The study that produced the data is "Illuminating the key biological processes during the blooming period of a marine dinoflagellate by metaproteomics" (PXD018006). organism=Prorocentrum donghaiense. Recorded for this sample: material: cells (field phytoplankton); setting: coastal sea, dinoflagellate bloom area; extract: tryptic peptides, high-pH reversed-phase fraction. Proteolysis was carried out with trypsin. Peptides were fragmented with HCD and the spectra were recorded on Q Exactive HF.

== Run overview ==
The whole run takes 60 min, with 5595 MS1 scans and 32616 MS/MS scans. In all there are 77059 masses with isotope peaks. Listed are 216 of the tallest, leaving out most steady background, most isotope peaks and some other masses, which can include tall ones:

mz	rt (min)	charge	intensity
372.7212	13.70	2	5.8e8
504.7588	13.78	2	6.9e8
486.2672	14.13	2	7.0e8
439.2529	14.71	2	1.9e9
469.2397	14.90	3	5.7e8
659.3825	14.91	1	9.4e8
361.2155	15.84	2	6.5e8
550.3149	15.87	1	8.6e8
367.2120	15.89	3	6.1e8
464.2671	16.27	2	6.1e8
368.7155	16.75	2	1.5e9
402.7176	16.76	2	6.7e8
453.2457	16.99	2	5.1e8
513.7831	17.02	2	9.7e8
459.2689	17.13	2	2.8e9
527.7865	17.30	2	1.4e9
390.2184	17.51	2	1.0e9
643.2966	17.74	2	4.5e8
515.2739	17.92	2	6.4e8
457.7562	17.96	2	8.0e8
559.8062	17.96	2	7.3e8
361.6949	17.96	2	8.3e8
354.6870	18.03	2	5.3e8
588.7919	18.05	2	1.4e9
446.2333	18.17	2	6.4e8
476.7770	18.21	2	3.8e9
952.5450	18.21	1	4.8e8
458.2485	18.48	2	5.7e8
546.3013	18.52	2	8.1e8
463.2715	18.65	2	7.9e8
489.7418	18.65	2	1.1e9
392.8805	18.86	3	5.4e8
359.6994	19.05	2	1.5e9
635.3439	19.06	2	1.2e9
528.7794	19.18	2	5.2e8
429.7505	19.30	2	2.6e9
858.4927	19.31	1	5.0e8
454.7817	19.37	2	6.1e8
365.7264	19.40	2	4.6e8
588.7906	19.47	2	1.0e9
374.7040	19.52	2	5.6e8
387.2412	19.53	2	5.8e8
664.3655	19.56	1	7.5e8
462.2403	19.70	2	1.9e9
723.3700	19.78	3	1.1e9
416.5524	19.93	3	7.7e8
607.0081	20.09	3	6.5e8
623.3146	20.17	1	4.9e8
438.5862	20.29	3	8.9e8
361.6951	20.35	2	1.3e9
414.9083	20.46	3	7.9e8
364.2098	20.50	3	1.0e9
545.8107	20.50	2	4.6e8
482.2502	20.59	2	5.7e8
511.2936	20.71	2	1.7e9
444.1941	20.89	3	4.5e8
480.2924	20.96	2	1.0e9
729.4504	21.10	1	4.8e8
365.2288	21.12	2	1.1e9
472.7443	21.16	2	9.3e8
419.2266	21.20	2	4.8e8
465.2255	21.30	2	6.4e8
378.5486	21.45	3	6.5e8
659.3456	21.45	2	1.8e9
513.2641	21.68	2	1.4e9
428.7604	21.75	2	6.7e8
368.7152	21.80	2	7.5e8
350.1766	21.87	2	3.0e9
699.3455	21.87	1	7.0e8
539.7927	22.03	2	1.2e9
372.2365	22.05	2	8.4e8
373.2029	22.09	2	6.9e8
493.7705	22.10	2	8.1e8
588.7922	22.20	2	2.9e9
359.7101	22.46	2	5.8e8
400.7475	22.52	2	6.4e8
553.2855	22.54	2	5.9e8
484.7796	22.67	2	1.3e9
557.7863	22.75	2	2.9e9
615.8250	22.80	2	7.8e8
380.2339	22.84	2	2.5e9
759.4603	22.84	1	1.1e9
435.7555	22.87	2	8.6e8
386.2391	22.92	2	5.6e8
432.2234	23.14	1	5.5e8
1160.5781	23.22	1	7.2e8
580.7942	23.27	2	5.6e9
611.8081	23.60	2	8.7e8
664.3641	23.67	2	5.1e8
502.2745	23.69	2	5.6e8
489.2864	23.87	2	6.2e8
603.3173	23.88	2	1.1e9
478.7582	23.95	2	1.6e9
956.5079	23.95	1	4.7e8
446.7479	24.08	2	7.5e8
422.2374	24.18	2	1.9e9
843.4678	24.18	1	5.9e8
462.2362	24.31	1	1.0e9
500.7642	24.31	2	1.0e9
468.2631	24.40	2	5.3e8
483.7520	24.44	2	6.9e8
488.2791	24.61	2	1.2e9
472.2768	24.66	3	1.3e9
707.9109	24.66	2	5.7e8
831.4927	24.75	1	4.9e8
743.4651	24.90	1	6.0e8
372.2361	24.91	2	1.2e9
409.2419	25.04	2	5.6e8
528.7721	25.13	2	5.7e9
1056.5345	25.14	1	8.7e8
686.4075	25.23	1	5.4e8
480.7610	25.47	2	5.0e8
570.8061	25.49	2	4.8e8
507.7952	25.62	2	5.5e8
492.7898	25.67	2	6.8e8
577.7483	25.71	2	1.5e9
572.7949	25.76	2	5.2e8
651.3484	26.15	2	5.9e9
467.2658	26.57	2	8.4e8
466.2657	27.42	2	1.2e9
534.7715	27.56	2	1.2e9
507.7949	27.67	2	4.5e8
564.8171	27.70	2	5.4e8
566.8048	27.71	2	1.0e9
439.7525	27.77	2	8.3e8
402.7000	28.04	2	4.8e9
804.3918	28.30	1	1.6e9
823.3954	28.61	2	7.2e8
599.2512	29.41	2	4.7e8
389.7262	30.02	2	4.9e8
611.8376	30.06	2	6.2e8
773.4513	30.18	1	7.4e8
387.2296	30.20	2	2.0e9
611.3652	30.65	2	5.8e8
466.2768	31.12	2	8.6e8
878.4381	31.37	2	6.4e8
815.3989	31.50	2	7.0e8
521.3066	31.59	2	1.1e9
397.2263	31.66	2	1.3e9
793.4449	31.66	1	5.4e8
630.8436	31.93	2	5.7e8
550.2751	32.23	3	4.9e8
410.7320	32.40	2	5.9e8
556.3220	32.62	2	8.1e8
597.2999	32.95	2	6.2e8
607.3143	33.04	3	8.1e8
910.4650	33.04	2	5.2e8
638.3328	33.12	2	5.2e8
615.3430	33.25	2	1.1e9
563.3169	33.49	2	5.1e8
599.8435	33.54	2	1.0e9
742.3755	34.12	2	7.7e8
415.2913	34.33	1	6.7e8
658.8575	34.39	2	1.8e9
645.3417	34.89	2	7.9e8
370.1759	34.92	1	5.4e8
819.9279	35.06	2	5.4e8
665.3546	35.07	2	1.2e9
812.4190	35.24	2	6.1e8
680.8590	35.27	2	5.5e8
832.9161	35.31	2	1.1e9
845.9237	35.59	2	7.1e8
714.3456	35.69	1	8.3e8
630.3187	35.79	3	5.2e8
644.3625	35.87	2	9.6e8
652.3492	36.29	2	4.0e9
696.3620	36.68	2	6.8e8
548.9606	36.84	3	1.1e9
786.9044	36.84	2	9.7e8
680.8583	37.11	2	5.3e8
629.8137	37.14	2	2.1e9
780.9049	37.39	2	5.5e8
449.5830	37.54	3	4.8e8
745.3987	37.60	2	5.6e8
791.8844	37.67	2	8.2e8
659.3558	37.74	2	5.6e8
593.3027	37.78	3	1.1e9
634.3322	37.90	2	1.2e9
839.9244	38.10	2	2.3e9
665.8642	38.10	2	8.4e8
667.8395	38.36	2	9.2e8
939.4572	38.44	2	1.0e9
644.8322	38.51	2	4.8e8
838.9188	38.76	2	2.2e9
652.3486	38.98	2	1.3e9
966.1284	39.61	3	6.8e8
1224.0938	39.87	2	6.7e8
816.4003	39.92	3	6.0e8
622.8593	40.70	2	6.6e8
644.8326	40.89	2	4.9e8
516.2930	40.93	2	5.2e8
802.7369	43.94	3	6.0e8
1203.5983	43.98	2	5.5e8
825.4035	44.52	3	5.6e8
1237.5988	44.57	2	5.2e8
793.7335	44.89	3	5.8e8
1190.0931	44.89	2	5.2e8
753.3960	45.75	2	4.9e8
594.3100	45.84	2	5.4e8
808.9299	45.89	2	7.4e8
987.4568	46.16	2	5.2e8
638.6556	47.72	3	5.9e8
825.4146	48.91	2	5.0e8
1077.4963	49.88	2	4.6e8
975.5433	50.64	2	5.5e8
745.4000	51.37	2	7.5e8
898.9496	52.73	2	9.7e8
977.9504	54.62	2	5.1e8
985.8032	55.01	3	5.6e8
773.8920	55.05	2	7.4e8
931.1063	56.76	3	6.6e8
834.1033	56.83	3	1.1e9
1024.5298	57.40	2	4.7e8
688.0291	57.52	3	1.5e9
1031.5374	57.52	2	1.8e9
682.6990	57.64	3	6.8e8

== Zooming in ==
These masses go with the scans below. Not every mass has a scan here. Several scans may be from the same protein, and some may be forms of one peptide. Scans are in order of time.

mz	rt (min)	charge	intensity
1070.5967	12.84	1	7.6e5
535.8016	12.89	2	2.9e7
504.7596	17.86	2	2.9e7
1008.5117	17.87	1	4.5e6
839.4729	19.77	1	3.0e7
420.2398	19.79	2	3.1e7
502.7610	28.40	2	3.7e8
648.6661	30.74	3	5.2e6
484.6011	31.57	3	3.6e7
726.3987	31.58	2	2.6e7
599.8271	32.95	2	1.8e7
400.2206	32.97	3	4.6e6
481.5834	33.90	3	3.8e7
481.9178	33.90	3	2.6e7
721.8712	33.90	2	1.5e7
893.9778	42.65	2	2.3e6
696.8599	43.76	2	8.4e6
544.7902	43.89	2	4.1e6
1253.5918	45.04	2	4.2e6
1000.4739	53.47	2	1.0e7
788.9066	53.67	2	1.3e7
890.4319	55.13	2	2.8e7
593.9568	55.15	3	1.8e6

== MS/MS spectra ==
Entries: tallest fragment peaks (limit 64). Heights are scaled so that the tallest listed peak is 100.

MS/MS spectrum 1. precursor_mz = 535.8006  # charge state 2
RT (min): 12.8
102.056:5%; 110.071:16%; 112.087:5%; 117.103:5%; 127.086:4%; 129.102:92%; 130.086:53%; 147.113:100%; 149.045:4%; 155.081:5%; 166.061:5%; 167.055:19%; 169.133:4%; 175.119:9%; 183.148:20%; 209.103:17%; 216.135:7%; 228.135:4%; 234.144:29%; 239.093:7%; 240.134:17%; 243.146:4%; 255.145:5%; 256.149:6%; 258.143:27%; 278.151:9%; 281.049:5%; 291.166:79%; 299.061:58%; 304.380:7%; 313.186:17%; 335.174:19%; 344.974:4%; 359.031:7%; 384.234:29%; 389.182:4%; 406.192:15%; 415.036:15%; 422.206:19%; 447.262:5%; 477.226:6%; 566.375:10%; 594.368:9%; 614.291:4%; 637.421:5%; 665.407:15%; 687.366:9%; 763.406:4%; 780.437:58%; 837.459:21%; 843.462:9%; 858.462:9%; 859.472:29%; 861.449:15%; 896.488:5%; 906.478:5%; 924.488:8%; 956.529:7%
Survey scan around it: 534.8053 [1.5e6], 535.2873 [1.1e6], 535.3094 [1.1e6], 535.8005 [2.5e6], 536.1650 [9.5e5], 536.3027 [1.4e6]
Ions assigned: y1 147.113 | y1-H2O 129.102 | y3 291.166 | b7 780.437 | y1-NH3 130.086 | b3 384.234 | y2 234.144 | b8 837.459 | b6 665.407 | y4 406.192 | a5 566.375 | y7 687.366 | b5 594.368 | b9 924.488 | y2-H2O 216.135 | y5 477.226 | y9-H2O 896.488 | Imm-R-NH3 112.087 | b9-H2O 906.478 | b7-NH3 763.406 | int(VQ) 228.135
Call: RVQPIADGSK [0.99]
Protein: Cytochrome f large domain-containing protein (PCOR1329_LOCUS63376, A0ABN9W3N1, Prorocentrum cordatum)

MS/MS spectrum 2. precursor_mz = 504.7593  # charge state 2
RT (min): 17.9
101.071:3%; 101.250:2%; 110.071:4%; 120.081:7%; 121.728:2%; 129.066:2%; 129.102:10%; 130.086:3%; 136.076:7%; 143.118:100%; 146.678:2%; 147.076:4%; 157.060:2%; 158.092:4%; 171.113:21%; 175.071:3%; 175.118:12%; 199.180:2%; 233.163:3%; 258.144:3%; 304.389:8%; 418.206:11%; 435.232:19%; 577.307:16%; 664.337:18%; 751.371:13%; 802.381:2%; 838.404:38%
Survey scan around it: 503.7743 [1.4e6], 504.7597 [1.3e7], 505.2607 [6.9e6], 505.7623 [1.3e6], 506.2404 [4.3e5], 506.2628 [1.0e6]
Ions assigned: a2 143.118 | y8 838.404 | b2 171.113 | y3 435.232 | y6 664.337 | y5 577.307 | y7 751.371 | y1 175.118 | y3-NH3 418.206 | Imm-Y 136.076 | y1-NH3 158.092 | int(SS-CO) 147.076 | b3 258.144 | int(SS) 175.071 | int(SS-H2O) 157.060
Call: GISSSAAPYR [0.95]
Protein: Small ribosomal subunit protein uS15 N-terminal domain-containing protein (PCOR1329_LOCUS13444, A0ABN9QN87, Prorocentrum cordatum)

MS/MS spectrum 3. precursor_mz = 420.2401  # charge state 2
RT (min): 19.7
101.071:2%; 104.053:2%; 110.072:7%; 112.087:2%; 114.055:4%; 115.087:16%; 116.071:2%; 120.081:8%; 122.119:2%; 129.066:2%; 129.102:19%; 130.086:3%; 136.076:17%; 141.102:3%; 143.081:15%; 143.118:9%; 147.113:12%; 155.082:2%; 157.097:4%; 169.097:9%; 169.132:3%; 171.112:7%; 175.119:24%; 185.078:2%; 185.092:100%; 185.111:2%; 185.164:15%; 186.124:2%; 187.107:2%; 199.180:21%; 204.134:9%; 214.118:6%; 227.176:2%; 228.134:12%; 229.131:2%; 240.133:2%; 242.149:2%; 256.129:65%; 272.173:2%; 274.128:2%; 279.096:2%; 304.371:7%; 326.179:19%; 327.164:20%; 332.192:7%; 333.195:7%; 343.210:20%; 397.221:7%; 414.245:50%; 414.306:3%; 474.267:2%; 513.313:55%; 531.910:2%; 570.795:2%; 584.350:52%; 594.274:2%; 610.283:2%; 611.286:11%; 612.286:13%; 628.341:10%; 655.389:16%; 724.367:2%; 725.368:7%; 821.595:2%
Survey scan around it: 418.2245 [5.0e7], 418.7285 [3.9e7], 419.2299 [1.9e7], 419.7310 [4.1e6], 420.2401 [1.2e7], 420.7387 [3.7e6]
Ions assigned: b2 185.092 | b3 256.129 | y5 513.313 | y6 584.350 | y4 414.245 | y1 175.119 | b4 327.164 | y3 343.210 | y3-NH3 326.179 | y7 655.389 | int(AA-CO) 115.087 | int(AA) 143.081 | a3 228.134 | int(AV-CO) 143.118 | int(AP) 169.097 | y4-NH3 397.221 | int(AV) 171.112 | int(AAA) 214.118 | a2 157.097 | b1 114.055 | int(AP-CO) 141.102 | int(APA) 240.133 | y2-NH3 229.131 | int(AAV) 242.149 | Imm-R-NH3 112.087
Call: [Acetyl]-AAAAVAPAR [0.99]
Protein: Proteasomal ATPase second OB domain-containing protein (PCOR1329_LOCUS48158, A0ABN9UHD4, Prorocentrum cordatum)

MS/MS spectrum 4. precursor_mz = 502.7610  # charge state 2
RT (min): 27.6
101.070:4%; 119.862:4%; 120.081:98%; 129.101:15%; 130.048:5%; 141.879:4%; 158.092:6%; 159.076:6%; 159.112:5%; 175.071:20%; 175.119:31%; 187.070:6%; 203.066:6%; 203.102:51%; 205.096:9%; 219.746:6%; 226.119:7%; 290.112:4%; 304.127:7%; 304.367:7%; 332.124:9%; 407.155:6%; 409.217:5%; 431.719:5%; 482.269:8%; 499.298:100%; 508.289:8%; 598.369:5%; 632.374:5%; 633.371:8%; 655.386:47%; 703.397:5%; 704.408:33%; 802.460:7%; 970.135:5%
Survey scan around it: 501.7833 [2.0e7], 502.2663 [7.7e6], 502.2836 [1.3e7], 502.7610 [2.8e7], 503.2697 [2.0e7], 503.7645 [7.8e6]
Ions assigned: y4 499.298 | Imm-F 120.081 | y6 655.386 | y1 175.119 | a2 175.071 | int(FG) 205.096 | b3-H2O 332.124 | y4-NH3 482.269 | y7 802.460 | int(PQ) 226.119 | b2 203.066 | b4 407.155 | y1-NH3 158.092 | y5 598.369 | Imm-Q 101.070
Call: DSFGVPQVR [0.99]
Protein: Small ribosomal subunit protein uS15 N-terminal domain-containing protein (PCOR1329_LOCUS13444, A0ABN9QN87, Prorocentrum cordatum)

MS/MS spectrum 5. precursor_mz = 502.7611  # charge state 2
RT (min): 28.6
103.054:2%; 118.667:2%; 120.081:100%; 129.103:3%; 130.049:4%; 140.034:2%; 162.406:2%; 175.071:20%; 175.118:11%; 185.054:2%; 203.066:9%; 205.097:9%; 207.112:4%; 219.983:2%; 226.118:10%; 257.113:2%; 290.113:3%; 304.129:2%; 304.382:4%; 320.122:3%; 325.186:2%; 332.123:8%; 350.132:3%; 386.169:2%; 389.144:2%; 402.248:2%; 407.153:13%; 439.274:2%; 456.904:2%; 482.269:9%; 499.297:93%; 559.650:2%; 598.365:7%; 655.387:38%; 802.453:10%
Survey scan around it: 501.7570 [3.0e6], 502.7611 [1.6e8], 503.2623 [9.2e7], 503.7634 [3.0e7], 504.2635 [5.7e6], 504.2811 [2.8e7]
Same precursor as scan 4. Shared peaks include scan 4's b2, b4, y1, y4, y5, y6 and y7.
Ions assigned: Imm-F 120.081 | y4 499.297 | y6 655.387 | a2 175.071 | b4 407.153 | y1 175.118 | y7 802.453 | int(PQ) 226.118 | int(FG) 205.097 | b2 203.066 | y4-NH3 482.269 | b3-H2O 332.123 | y5 598.365 | b3 350.132 | int(VPQ) 325.186 | y3 402.248 | b4-H2O 389.144 | b2-H2O 185.054
Call: DSFGVPQVR [0.99]
Protein: Small ribosomal subunit protein uS15 N-terminal domain-containing protein (PCOR1329_LOCUS13444, A0ABN9QN87, Prorocentrum cordatum)

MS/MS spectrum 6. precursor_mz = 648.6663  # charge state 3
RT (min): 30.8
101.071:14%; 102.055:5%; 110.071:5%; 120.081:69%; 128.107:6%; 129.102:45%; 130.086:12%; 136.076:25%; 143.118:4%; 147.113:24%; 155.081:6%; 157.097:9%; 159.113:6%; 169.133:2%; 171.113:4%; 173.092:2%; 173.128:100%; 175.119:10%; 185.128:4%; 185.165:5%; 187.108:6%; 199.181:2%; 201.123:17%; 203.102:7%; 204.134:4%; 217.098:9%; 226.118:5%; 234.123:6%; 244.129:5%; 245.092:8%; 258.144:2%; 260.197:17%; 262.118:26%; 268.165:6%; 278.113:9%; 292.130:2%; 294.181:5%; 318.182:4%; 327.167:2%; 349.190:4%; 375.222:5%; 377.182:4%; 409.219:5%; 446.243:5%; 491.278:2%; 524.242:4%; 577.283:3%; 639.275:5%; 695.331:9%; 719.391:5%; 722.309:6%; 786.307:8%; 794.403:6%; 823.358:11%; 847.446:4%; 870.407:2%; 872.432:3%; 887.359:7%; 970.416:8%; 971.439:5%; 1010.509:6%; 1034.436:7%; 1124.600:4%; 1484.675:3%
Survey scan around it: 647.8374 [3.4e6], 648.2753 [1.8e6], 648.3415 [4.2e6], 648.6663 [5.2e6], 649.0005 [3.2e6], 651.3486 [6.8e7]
Ions assigned: a2 173.128 | y1-H2O 129.102 | Imm-Y 136.076 | y1 147.113 | b2 201.123 | y2 260.197 | Imm-Q 101.071 | y1-NH3 130.086 | int(GGY) 278.113 | b9-NH3 970.416 | Imm-E 102.055 | y3 375.222 | Imm-H 110.071 | int(QEH[Oxidation]L) 524.242 | int(VGGY) 377.182 | y16^2+ 872.432 | b11-H2O^2+ 577.283 | b3 258.144
Call: TVGGYVQEH[Oxidation]LANQGVDIK [0.35]
Protein: NADH:ubiquinone reductase (non-electrogenic) (PCOR1329_LOCUS533, A0ABN9P7Q4, Prorocentrum cordatum), if the peptide is right

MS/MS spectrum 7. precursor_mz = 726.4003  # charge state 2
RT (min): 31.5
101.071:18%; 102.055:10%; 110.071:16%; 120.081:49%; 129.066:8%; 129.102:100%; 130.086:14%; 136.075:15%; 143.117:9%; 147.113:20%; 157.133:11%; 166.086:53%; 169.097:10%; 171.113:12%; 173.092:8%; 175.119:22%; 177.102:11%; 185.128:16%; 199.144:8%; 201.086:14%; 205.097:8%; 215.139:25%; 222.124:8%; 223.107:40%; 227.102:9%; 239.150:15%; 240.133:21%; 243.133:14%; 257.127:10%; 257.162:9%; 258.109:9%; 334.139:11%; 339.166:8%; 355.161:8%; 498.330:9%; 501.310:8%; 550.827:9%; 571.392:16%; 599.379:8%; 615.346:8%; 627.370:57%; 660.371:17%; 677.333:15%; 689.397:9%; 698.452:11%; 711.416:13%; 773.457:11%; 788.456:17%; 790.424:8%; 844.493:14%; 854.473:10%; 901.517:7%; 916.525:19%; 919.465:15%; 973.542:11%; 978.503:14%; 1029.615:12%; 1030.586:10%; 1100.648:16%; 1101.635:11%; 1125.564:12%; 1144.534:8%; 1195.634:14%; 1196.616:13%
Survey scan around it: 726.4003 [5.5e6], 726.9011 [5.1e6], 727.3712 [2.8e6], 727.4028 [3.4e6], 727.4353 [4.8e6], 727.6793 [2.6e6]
Ions assigned: y1 166.086 | Imm-F 120.081 | y2 223.107 | b2-NH3 240.133 | b7 916.525 | Imm-Q 101.071 | b9 1100.648 | b2-H2O 239.150 | y10 1195.634 | b8 1029.615 | y3-H2O 334.139 | Imm-E 102.055 | b9^2+ 550.827 | b5 689.397 | b2 257.162 | int(AEG) 258.109 | b10^2+ 615.346 | y2-H2O 205.097
Call: KQFE[Methyl]K[Methyl]VQLAEGF [0.90]
Protein: Cytochrome f large domain-containing protein (PCOR1329_LOCUS63376, A0ABN9W3N1, Prorocentrum cordatum)

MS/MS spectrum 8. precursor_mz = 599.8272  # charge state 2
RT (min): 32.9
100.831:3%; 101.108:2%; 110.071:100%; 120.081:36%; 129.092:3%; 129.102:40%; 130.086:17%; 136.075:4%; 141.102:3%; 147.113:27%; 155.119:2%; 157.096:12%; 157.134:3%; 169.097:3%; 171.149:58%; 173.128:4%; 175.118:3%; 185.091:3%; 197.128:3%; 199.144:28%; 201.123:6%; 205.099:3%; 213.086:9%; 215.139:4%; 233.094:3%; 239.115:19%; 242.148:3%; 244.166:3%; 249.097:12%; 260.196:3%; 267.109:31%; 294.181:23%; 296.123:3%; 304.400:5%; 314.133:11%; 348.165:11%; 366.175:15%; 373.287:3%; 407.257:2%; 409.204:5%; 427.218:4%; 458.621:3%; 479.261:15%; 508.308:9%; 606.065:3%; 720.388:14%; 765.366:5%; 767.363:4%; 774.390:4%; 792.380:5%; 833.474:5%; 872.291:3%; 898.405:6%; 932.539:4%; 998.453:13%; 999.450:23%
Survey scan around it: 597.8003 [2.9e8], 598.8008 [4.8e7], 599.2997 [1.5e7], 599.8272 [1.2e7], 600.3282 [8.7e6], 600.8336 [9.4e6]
Ions assigned: Imm-H 110.071 | y1-H2O 129.102 | Imm-F 120.081 | b2 267.109 | y1 147.113 | y2 294.181 | a2 239.115 | y1-NH3 130.086 | b4 479.261 | b3 366.175 | y6 720.388 | b2-H2O 249.097 | int(PDT) 314.133 | b3-H2O 348.165 | int(PD) 213.086 | y4 508.308 | b7 792.380 | y7 833.474 | int(TI) 215.139 | b7-H2O 774.390 | int(LPDT) 427.218 | y8 932.539 | int(TI-H2O) 197.128 | int(PD-CO) 185.091 | int(PDT-H2O) 296.123 | Imm-K 101.108
Call: HEVLPDTIFK [0.99]
Protein: Cytochrome f large domain-containing protein (PCOR1329_LOCUS63376, A0ABN9W3N1, Prorocentrum cordatum)

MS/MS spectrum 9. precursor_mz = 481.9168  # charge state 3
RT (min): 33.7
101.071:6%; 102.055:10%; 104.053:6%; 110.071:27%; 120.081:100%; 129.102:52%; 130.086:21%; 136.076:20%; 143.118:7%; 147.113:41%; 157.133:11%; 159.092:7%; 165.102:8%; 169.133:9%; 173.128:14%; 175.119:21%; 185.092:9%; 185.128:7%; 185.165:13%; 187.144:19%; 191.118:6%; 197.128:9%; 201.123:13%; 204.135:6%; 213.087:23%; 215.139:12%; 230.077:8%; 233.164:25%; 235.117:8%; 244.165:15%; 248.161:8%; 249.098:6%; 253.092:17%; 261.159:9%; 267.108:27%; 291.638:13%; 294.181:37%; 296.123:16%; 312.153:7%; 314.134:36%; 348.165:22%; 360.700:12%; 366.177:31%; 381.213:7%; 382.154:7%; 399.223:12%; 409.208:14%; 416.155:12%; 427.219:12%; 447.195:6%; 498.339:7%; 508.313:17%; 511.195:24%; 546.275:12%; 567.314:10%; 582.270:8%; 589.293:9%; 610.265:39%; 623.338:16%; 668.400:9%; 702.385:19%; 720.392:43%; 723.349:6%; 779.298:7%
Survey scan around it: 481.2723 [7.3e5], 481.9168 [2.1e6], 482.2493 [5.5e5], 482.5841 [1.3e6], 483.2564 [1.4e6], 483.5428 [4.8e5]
Ions assigned: Imm-F 120.081 | y1-H2O 129.102 | y6 720.392 | y1 147.113 | b5 610.265 | y2 294.181 | int(PDT) 314.134 | int(HEV) 366.177 | Imm-H 110.071 | b4 511.195 | int(HEV-H2O) 348.165 | y1-NH3 130.086 | y6-H2O 702.385 | y4 508.313 | y5 623.338 | int(PDT-H2O) 296.123 | y6^2+ 360.700 | int(LPDT) 427.219 | Imm-E 102.055 | a5 582.270 | b3 382.154 | b4-CH4SO 447.195 | Imm-M 104.053 | y3^2+ 204.135 | b6 723.349
Call: M[Oxidation]PHEVLPDTIFK at M+1 [0.75]; or MPH[Oxidation]EVLPDTIFK at M+1 [0.10]; or MP[Oxidation]HEVLPDTIFK at M+1 [0.10]
Protein: Cytochrome f large domain-containing protein (PCOR1329_LOCUS63376, A0ABN9W3N1, Prorocentrum cordatum)

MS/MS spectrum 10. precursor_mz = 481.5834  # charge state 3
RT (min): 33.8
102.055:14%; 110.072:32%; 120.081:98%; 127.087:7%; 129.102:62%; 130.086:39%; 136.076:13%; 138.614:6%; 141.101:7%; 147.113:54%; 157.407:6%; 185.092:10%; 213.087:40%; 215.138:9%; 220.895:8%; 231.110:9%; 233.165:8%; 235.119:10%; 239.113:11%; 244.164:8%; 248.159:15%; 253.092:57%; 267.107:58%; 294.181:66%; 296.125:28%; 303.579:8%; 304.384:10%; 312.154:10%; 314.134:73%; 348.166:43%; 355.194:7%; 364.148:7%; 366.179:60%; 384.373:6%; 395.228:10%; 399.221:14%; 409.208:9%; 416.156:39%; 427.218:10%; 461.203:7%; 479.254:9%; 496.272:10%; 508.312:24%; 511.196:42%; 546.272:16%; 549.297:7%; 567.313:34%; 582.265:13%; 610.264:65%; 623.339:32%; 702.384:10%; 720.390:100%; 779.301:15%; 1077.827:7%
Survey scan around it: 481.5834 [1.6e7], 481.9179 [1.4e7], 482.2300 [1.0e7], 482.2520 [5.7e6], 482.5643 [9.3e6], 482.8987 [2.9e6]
Against scan 8, this peptide measures about 244.09 Da heavier. The peaks in common include that scan's y1, y2, y4 and y6. Moved by the same mass: scan 8's b2 to 511.196 (b4 here), b3 to 610.264 (b5 here).
Ions assigned: y6 720.390 | Imm-F 120.081 | int(PDT) 314.134 | y2 294.181 | b5 610.264 | y1-H2O 129.102 | int(HEV) 366.179 | int(HE) 267.107 | y1 147.113 | int(HEV-H2O) 348.166 | b4 511.196 | int(PD) 213.087 | y1-NH3 130.086 | y5 623.339 | Imm-H 110.072 | int(PDT-H2O) 296.125 | y4 508.312 | Imm-E 102.055 | a5 582.265 | int(HE-CO) 239.113 | int(PH) 235.119 | y6-H2O 702.384 | int(LPDT) 427.218 | int(PD-CO) 185.092 | int(TI) 215.138
Call: M[Oxidation]PHEVLPDTIFK [0.98]
Protein: Cytochrome f large domain-containing protein (PCOR1329_LOCUS63376, A0ABN9W3N1, Prorocentrum cordatum)

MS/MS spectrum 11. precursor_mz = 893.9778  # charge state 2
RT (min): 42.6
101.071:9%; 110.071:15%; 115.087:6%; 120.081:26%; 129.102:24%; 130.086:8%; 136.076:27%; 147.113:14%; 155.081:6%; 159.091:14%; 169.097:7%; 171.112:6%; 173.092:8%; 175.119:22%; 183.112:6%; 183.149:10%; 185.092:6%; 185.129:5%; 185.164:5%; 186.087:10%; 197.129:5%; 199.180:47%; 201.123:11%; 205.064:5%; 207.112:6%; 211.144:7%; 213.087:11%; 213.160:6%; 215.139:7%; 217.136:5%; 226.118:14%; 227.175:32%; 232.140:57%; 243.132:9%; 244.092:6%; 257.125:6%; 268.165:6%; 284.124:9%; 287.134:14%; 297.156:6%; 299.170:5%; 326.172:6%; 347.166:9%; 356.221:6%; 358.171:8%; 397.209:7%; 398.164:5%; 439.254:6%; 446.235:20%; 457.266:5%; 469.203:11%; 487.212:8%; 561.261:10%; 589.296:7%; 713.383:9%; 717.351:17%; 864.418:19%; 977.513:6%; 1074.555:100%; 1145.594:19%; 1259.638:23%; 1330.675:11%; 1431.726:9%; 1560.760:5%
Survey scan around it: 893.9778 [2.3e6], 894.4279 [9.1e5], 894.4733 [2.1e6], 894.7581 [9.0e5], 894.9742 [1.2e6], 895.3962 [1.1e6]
Ions assigned: y10 1074.555 | y2 232.140 | a2 199.180 | b2 227.175 | Imm-F 120.081 | y12 1259.638 | y1 175.119 | y4 446.235 | y11 1145.594 | y8 864.418 | y7 717.351 | int(TAN) 287.134 | y13 1330.675 | y5 561.261 | int(AN) 186.087 | int(PI-CO) 183.149 | int(IE) 243.132 | b7 713.383 | y14 1431.726 | y3 347.166 | int(TANA) 358.171 | int(TA) 173.092 | int(AP) 169.097 | int(PI) 211.144 | int(IE-CO) 215.139 | b3 356.221 | y9 977.513 | b4-H2O 439.254 | int(TA-H2O) 155.081 | int(ANA) 257.125 | y15 1560.760 | b4 457.266
Call: LIETANAPIFGVDVDGR [0.90]
Protein: histidine kinase (PCOR1329_LOCUS78083, A0ABN9XRG6, Prorocentrum cordatum)

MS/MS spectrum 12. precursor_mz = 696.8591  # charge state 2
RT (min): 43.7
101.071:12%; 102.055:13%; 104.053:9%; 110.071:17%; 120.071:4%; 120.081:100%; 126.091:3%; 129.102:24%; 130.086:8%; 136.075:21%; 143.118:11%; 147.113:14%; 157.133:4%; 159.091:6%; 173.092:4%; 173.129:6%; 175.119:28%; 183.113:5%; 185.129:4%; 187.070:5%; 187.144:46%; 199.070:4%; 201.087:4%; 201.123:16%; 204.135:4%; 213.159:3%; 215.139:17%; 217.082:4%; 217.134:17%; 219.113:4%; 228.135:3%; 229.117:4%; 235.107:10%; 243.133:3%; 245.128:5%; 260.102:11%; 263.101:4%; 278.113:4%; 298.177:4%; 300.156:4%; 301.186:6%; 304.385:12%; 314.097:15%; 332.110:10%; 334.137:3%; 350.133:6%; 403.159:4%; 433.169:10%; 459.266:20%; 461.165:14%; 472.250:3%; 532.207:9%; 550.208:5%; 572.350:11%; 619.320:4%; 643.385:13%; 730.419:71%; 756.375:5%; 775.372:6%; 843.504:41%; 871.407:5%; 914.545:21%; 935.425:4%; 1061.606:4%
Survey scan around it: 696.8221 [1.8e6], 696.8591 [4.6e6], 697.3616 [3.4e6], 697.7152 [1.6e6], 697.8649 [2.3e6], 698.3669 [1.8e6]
Ions assigned: Imm-F 120.081 | y7 730.419 | y8 843.504 | y1 175.119 | y9 914.545 | y4 459.266 | int(IS) 201.123 | b3-H2O 314.097 | b4-H2O 461.165 | y6 643.385 | a1 102.055 | y5 572.350 | int(DF-CO) 235.107 | b3 332.110 | b5-H2O 532.207 | int(SDF) 350.133 | int(IS-CO) 173.129 | int(IS-H2O) 183.113 | b5 550.208 | int(DF) 263.101 | y10 1061.606 | int(FA) 219.113 | int(AI-CO) 157.133 | int(AI) 185.129 | b2-H2O 199.070 | b2 217.082 | int(DFA) 334.137 | int(NL) 228.135
Call: ESDFAISALGNLR [0.99]
Protein: Uncharacterized protein (PCOR1329_LOCUS42391, A0ABN9TX52, Prorocentrum cordatum)

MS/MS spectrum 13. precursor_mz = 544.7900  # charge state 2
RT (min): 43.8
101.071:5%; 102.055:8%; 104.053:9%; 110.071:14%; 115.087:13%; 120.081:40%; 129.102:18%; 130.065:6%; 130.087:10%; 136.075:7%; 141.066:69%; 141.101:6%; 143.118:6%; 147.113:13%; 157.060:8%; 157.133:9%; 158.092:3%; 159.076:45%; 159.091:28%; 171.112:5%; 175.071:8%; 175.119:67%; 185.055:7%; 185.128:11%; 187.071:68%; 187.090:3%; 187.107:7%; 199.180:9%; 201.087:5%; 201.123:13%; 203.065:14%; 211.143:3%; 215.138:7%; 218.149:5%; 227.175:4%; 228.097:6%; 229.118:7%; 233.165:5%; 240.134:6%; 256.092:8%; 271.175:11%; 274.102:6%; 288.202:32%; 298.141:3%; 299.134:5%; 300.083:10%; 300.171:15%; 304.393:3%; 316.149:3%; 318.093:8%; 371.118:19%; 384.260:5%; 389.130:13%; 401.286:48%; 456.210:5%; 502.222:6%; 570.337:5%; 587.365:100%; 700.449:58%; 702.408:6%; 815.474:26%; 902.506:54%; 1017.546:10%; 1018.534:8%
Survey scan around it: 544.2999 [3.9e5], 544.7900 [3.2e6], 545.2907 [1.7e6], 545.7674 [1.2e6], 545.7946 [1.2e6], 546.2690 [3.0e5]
Ions assigned: y4 587.365 | b2 187.071 | y1 175.119 | y5 700.449 | y7 902.506 | y3 401.286 | a2 159.076 | y2 288.202 | Imm-W 159.091 | y6 815.474 | b4-H2O 371.118 | int(LW) 300.171 | int(DS) 203.065 | int(DL-CO) 201.123 | b4 389.130 | y2-NH3 271.175 | int(DSD-H2O) 300.083 | int(LL-CO) 199.180 | int(DSD) 318.093 | b3-H2O 256.092 | int(DS-CO) 175.071 | int(DS-H2O) 185.055 | int(DL) 229.118 | b3 274.102 | y3-NH3 384.260 | y4-NH3 570.337 | int(LL) 227.175 | int(SDL-H2O) 298.141 | int(SDL) 316.149 | y1-NH3 158.092
Call: ADSDLWLLR [0.99]
Protein: Cytochrome c domain-containing protein (PCOR1329_LOCUS84822, A0ABN9YD43, Prorocentrum cordatum)

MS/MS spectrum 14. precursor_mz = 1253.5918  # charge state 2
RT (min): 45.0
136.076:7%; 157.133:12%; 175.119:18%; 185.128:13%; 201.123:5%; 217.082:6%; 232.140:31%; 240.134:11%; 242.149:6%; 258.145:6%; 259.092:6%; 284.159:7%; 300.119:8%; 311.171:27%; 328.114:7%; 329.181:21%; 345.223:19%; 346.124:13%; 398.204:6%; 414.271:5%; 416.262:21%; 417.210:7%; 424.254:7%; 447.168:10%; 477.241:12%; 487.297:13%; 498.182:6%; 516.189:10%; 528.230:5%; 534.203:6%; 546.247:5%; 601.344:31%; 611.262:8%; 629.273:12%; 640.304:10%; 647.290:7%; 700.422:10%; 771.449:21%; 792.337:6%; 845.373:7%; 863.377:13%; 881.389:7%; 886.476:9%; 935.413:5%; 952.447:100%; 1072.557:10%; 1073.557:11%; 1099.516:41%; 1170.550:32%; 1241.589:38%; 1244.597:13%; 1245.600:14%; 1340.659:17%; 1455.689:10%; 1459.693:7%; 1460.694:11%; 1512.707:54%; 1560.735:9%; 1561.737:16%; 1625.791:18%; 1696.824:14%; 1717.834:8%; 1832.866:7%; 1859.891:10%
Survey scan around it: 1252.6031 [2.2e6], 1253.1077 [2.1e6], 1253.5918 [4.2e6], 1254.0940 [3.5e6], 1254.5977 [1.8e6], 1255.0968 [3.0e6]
Ions assigned: y9 952.447 | y15 1512.707 | y10 1099.516 | y12 1241.589 | y11 1170.550 | y1 175.119 | y16 1625.791 | y13 1340.659 | y17 1696.824 | b8-H2O 863.377 | int(AI) 185.128 | int(SEE) 346.124 | b6-H2O 629.273 | int(AI-CO) 157.133 | y5 477.241 | b5-H2O 516.189 | y18 1859.891 | y6 640.304 | y14 1455.689 | b4 447.168 | b3-H2O 300.119 | Imm-Y 136.076 | b8 881.389 | int(SEE-H2O) 328.114 | b6 647.290 | b5 534.203 | int(EE) 259.092 | int(AIG) 242.149 | b7-H2O 792.337 | int(SE) 217.082 | int(SI) 201.123 | y9-NH3 935.413
Call: TSEESIYAIGDVAAFPSQYGGTSR [0.99]
Protein: monodehydroascorbate reductase (NADH) (PCOR1329_LOCUS40689, A0ABN9TPG0, Prorocentrum cordatum)

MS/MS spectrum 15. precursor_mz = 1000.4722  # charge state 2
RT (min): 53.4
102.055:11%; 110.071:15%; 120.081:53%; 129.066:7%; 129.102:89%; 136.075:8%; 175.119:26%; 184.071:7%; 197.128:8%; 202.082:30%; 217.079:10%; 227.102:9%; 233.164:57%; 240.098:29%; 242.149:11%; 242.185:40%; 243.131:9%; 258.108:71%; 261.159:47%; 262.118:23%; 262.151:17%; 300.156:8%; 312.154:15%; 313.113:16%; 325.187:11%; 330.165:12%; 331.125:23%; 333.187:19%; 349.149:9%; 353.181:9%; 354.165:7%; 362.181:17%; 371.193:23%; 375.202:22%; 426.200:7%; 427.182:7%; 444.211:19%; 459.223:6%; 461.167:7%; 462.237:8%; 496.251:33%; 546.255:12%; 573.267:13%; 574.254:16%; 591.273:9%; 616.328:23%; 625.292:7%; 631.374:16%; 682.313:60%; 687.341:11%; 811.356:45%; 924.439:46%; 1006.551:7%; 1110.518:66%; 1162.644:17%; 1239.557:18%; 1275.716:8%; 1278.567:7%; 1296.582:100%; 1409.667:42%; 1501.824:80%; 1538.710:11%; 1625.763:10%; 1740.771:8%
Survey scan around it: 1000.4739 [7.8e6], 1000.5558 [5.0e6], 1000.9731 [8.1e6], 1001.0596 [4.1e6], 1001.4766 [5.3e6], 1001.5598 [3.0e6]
Ions assigned: y11 1296.582 | y9 1110.518 | y6 682.313 | a2 233.164 | Imm-F 120.081 | b2 261.159 | y8 924.439 | y7 811.356 | y12 1409.667 | y4 496.251 | int(NS) 202.082 | y1 175.119 | int(FN) 262.118 | int(NSE) 331.125 | b3 375.202 | y3 333.187 | int(NSEL) 444.211 | y10 1239.557 | y2 262.151 | b5-NH3 574.254 | int(NSE-H2O) 313.113 | int(SEL-H2O) 312.154 | b5-H2O 573.267 | int(SEL) 330.165 | y13 1538.710 | Imm-E 102.055 | int(SE) 217.079 | b5 591.273 | int(EL) 243.131 | int(FNS) 349.149 | b4 462.237 | int(ELG) 300.156 | Imm-Y 136.075 | int(NS-H2O) 184.071 | y11-H2O 1278.567 | y5 625.292
Call: LFNSELGEWLEGEYASR [0.99]
Protein: monodehydroascorbate reductase (NADH) (PCOR1329_LOCUS40689, A0ABN9TPG0, Prorocentrum cordatum)

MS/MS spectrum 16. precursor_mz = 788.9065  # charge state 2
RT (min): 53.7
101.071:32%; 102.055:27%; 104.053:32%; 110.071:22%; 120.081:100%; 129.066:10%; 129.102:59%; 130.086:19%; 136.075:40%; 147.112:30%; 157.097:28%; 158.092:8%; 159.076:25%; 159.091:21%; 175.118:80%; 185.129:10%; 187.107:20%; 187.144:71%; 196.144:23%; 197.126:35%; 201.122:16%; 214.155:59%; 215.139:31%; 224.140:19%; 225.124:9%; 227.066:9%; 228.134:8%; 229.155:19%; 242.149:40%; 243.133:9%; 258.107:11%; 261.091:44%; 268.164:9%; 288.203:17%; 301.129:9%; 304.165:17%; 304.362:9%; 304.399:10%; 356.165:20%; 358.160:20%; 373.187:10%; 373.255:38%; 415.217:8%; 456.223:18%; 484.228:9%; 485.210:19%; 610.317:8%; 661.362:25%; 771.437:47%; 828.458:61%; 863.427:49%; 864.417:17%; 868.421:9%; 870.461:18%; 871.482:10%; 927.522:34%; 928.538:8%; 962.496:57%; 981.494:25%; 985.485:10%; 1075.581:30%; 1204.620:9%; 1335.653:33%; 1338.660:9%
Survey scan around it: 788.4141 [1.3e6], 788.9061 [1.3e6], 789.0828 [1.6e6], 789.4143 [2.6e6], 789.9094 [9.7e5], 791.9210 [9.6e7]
Ions assigned: y1 175.118 | a2 214.155 | y8 962.496 | y7 863.427 | b2 242.149 | y11 1335.653 | a1 101.071 | Imm-M 104.053 | y9 1075.581 | Imm-E 102.055 | y5 661.362 | b3-NH3 356.165 | b2-H2O 224.140 | b4-NH3 485.210 | y2 288.203 | b3 373.187 | b4-H2O 484.228 | y10 1204.620 | b2-NH3 225.124 | int(LVSD) 415.217 | y1-NH3 158.092
Call: QIMELVSDMELLR [0.99]
Protein: ENTH domain-containing protein (PCOR1329_LOCUS64960, A0ABN9WBM3, Prorocentrum cordatum)

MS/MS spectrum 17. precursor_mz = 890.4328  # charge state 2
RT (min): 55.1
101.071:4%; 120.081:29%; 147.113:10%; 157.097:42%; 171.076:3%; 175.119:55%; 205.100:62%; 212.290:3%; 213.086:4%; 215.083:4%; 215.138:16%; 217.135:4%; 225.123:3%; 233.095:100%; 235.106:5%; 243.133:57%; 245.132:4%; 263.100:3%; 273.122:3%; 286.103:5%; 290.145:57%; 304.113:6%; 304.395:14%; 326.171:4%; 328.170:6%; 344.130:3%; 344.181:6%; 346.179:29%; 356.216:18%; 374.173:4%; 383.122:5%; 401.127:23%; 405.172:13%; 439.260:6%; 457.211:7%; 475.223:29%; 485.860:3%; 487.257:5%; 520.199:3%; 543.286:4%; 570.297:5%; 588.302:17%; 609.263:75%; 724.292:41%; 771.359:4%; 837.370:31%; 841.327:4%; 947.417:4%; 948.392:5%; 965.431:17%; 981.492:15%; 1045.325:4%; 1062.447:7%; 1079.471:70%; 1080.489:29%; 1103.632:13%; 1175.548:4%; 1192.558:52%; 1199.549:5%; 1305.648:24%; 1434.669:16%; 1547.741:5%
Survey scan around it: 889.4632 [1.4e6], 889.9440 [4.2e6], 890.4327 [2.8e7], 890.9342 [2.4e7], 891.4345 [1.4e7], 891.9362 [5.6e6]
Ions assigned: b2 233.095 | y5 609.263 | y9 1079.471 | a2 205.100 | y2 290.145 | int(LE) 243.133 | y1 175.119 | y10 1192.558 | y6 724.292 | y7 837.370 | b4 475.223 | Imm-F 120.081 | b3 346.179 | y11 1305.648 | int(LEL) 356.216 | y8 965.431 | b5 588.302 | y12 1434.669 | int(LE-CO) 215.138 | y3 405.172 | b4-H2O 457.211 | y9-NH3 1062.447 | b3-H2O 328.170 | int(FD-CO) 235.106 | y8-NH3 948.392 | b5-H2O 570.297 | int(MLEL) 487.257 | int(MLE) 374.173 | int(ML) 245.132 | y10-NH3 1175.548 | int(ML-CO) 217.135 | Imm-Q 101.071 | y8-H2O 947.417 | b2-H2O 215.083 | int(FD) 263.100 | int(LE-H2O) 225.123 | y2-NH3 273.122
Call: TMLELLNQLDGFDDR [0.99]
Protein: 26S protease regulatory subunit 4 (PCOR1329_LOCUS16153, A0ABN9R087, Prorocentrum cordatum)

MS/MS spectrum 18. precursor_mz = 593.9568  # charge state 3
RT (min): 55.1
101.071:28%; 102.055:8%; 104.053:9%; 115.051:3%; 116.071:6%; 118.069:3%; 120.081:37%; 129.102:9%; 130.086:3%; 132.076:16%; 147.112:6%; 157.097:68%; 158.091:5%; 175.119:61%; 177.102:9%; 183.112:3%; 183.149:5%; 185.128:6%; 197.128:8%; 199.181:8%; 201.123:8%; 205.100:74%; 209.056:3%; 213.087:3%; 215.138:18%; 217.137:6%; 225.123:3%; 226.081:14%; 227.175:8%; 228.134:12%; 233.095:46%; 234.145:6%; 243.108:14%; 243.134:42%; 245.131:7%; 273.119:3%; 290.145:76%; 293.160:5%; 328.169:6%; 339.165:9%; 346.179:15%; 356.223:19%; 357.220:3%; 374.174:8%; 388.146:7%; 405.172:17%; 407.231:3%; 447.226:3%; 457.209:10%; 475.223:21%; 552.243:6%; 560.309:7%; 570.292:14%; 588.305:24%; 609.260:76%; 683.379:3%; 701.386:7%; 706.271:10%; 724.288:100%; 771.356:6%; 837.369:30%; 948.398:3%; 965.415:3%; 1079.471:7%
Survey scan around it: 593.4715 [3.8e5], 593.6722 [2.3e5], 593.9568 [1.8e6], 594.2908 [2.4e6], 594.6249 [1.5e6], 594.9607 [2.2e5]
Same neutral mass as scan 17, in a different charge state and at about the same time. Shared peaks include scan 17's b5, y1, y2, y3, y5, y6, y7 and y9.
Ions assigned: y6 724.288 | y2 290.145 | y5 609.260 | a2 205.100 | y1 175.119 | b2 233.095 | int(LE) 243.134 | Imm-F 120.081 | y7 837.369 | Imm-Q 101.071 | b5 588.305 | b4 475.223 | int(LE-CO) 215.138 | y3 405.172 | b3 346.179 | int(NQ) 243.108 | b5-H2O 570.292 | int(LN) 228.134 | b4-H2O 457.209 | y6-H2O 706.271 | Imm-M 104.053 | Imm-E 102.055 | int(MLE) 374.174 | int(LL-CO) 199.181 | int(LL) 227.175 | a5 560.309 | b6 701.386 | int(ML) 245.131 | y3-NH3 388.146 | y9 1079.471 | y4 552.243 | int(ML-CO) 217.137 | b3-H2O 328.169 | y1-NH3 158.091 | y8-NH3 948.398 | a4 447.226 | y2-NH3 273.119 | b6-H2O 683.379 | int(LE-H2O) 225.123
Call: TMLELLNQLDGFDDR [0.99]
Protein: 26S protease regulatory subunit 4 (PCOR1329_LOCUS16153, A0ABN9R087, Prorocentrum cordatum)

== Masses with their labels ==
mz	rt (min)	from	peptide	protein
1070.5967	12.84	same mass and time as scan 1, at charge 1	RVQPIADGSK	Cytochrome f large domain-containing protein (A0ABN9W3N1)
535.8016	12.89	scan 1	RVQPIADGSK	Cytochrome f large domain-containing protein (A0ABN9W3N1)
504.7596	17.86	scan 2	GISSSAAPYR	Small ribosomal subunit protein uS15 N-terminal domain-containing protein (A0ABN9QN87)
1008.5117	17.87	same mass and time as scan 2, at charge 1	GISSSAAPYR	Small ribosomal subunit protein uS15 N-terminal domain-containing protein (A0ABN9QN87)
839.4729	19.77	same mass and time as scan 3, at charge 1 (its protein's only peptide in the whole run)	[Acetyl]-AAAAVAPAR	Proteasomal ATPase second OB domain-containing protein (A0ABN9UHD4) (rests on one peptide)
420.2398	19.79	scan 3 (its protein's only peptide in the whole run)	[Acetyl]-AAAAVAPAR	Proteasomal ATPase second OB domain-containing protein (A0ABN9UHD4) (rests on one peptide)
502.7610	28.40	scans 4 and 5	DSFGVPQVR	Small ribosomal subunit protein uS15 N-terminal domain-containing protein (A0ABN9QN87)
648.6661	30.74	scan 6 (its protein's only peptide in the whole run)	TVGGYVQEH[Oxidation]LANQGVDIK (only a guess)	NADH:ubiquinone reductase (non-electrogenic) (A0ABN9P7Q4), if the peptide is right (rests on one peptide)
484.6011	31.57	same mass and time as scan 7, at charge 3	KQFE[Methyl]K[Methyl]VQLAEGF	Cytochrome f large domain-containing protein (A0ABN9W3N1)
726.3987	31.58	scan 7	KQFE[Methyl]K[Methyl]VQLAEGF	Cytochrome f large domain-containing protein (A0ABN9W3N1)
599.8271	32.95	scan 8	HEVLPDTIFK	Cytochrome f large domain-containing protein (A0ABN9W3N1)
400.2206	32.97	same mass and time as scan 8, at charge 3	HEVLPDTIFK	Cytochrome f large domain-containing protein (A0ABN9W3N1)
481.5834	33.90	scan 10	M[Oxidation]PHEVLPDTIFK	Cytochrome f large domain-containing protein (A0ABN9W3N1)
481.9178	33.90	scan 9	M[Oxidation]PHEVLPDTIFK at M+1 (site uncertain)	Cytochrome f large domain-containing protein (A0ABN9W3N1)
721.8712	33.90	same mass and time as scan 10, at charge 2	M[Oxidation]PHEVLPDTIFK	Cytochrome f large domain-containing protein (A0ABN9W3N1)
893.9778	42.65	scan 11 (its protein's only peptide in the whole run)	LIETANAPIFGVDVDGR	histidine kinase (A0ABN9XRG6) (rests on one peptide)
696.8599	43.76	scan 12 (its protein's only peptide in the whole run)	ESDFAISALGNLR	Uncharacterized protein (A0ABN9TX52) (rests on one peptide)
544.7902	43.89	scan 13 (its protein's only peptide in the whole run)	ADSDLWLLR	Cytochrome c domain-containing protein (A0ABN9YD43) (rests on one peptide)
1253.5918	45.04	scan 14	TSEESIYAIGDVAAFPSQYGGTSR	monodehydroascorbate reductase (NADH) (A0ABN9TPG0)
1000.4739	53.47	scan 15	LFNSELGEWLEGEYASR	monodehydroascorbate reductase (NADH) (A0ABN9TPG0)
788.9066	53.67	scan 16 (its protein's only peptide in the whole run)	QIMELVSDMELLR	ENTH domain-containing protein (A0ABN9WBM3) (rests on one peptide)
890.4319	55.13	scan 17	TMLELLNQLDGFDDR	26S protease regulatory subunit 4 (A0ABN9R087)
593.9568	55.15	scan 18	TMLELLNQLDGFDDR	26S protease regulatory subunit 4 (A0ABN9R087)

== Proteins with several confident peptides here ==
- Scans 1, 7, 8, 9 and 10: 4 peptides of Cytochrome f large domain-containing protein (PCOR1329_LOCUS63376, A0ABN9W3N1, Prorocentrum cordatum). These scans cover residues 154-165, 177-186 and 388-399 of its 399 residues.
- Scans 2, 4 and 5: 2 peptides of Small ribosomal subunit protein uS15 N-terminal domain-containing protein (PCOR1329_LOCUS13444, A0ABN9QN87, Prorocentrum cordatum). These scans cover residues 10-19 and 56-64 of its 1753 residues.
- Scans 14 and 15: 2 peptides of monodehydroascorbate reductase (NADH) (PCOR1329_LOCUS40689, A0ABN9TPG0, Prorocentrum cordatum). These scans cover residues 258-274 and 342-365 of its 541 residues.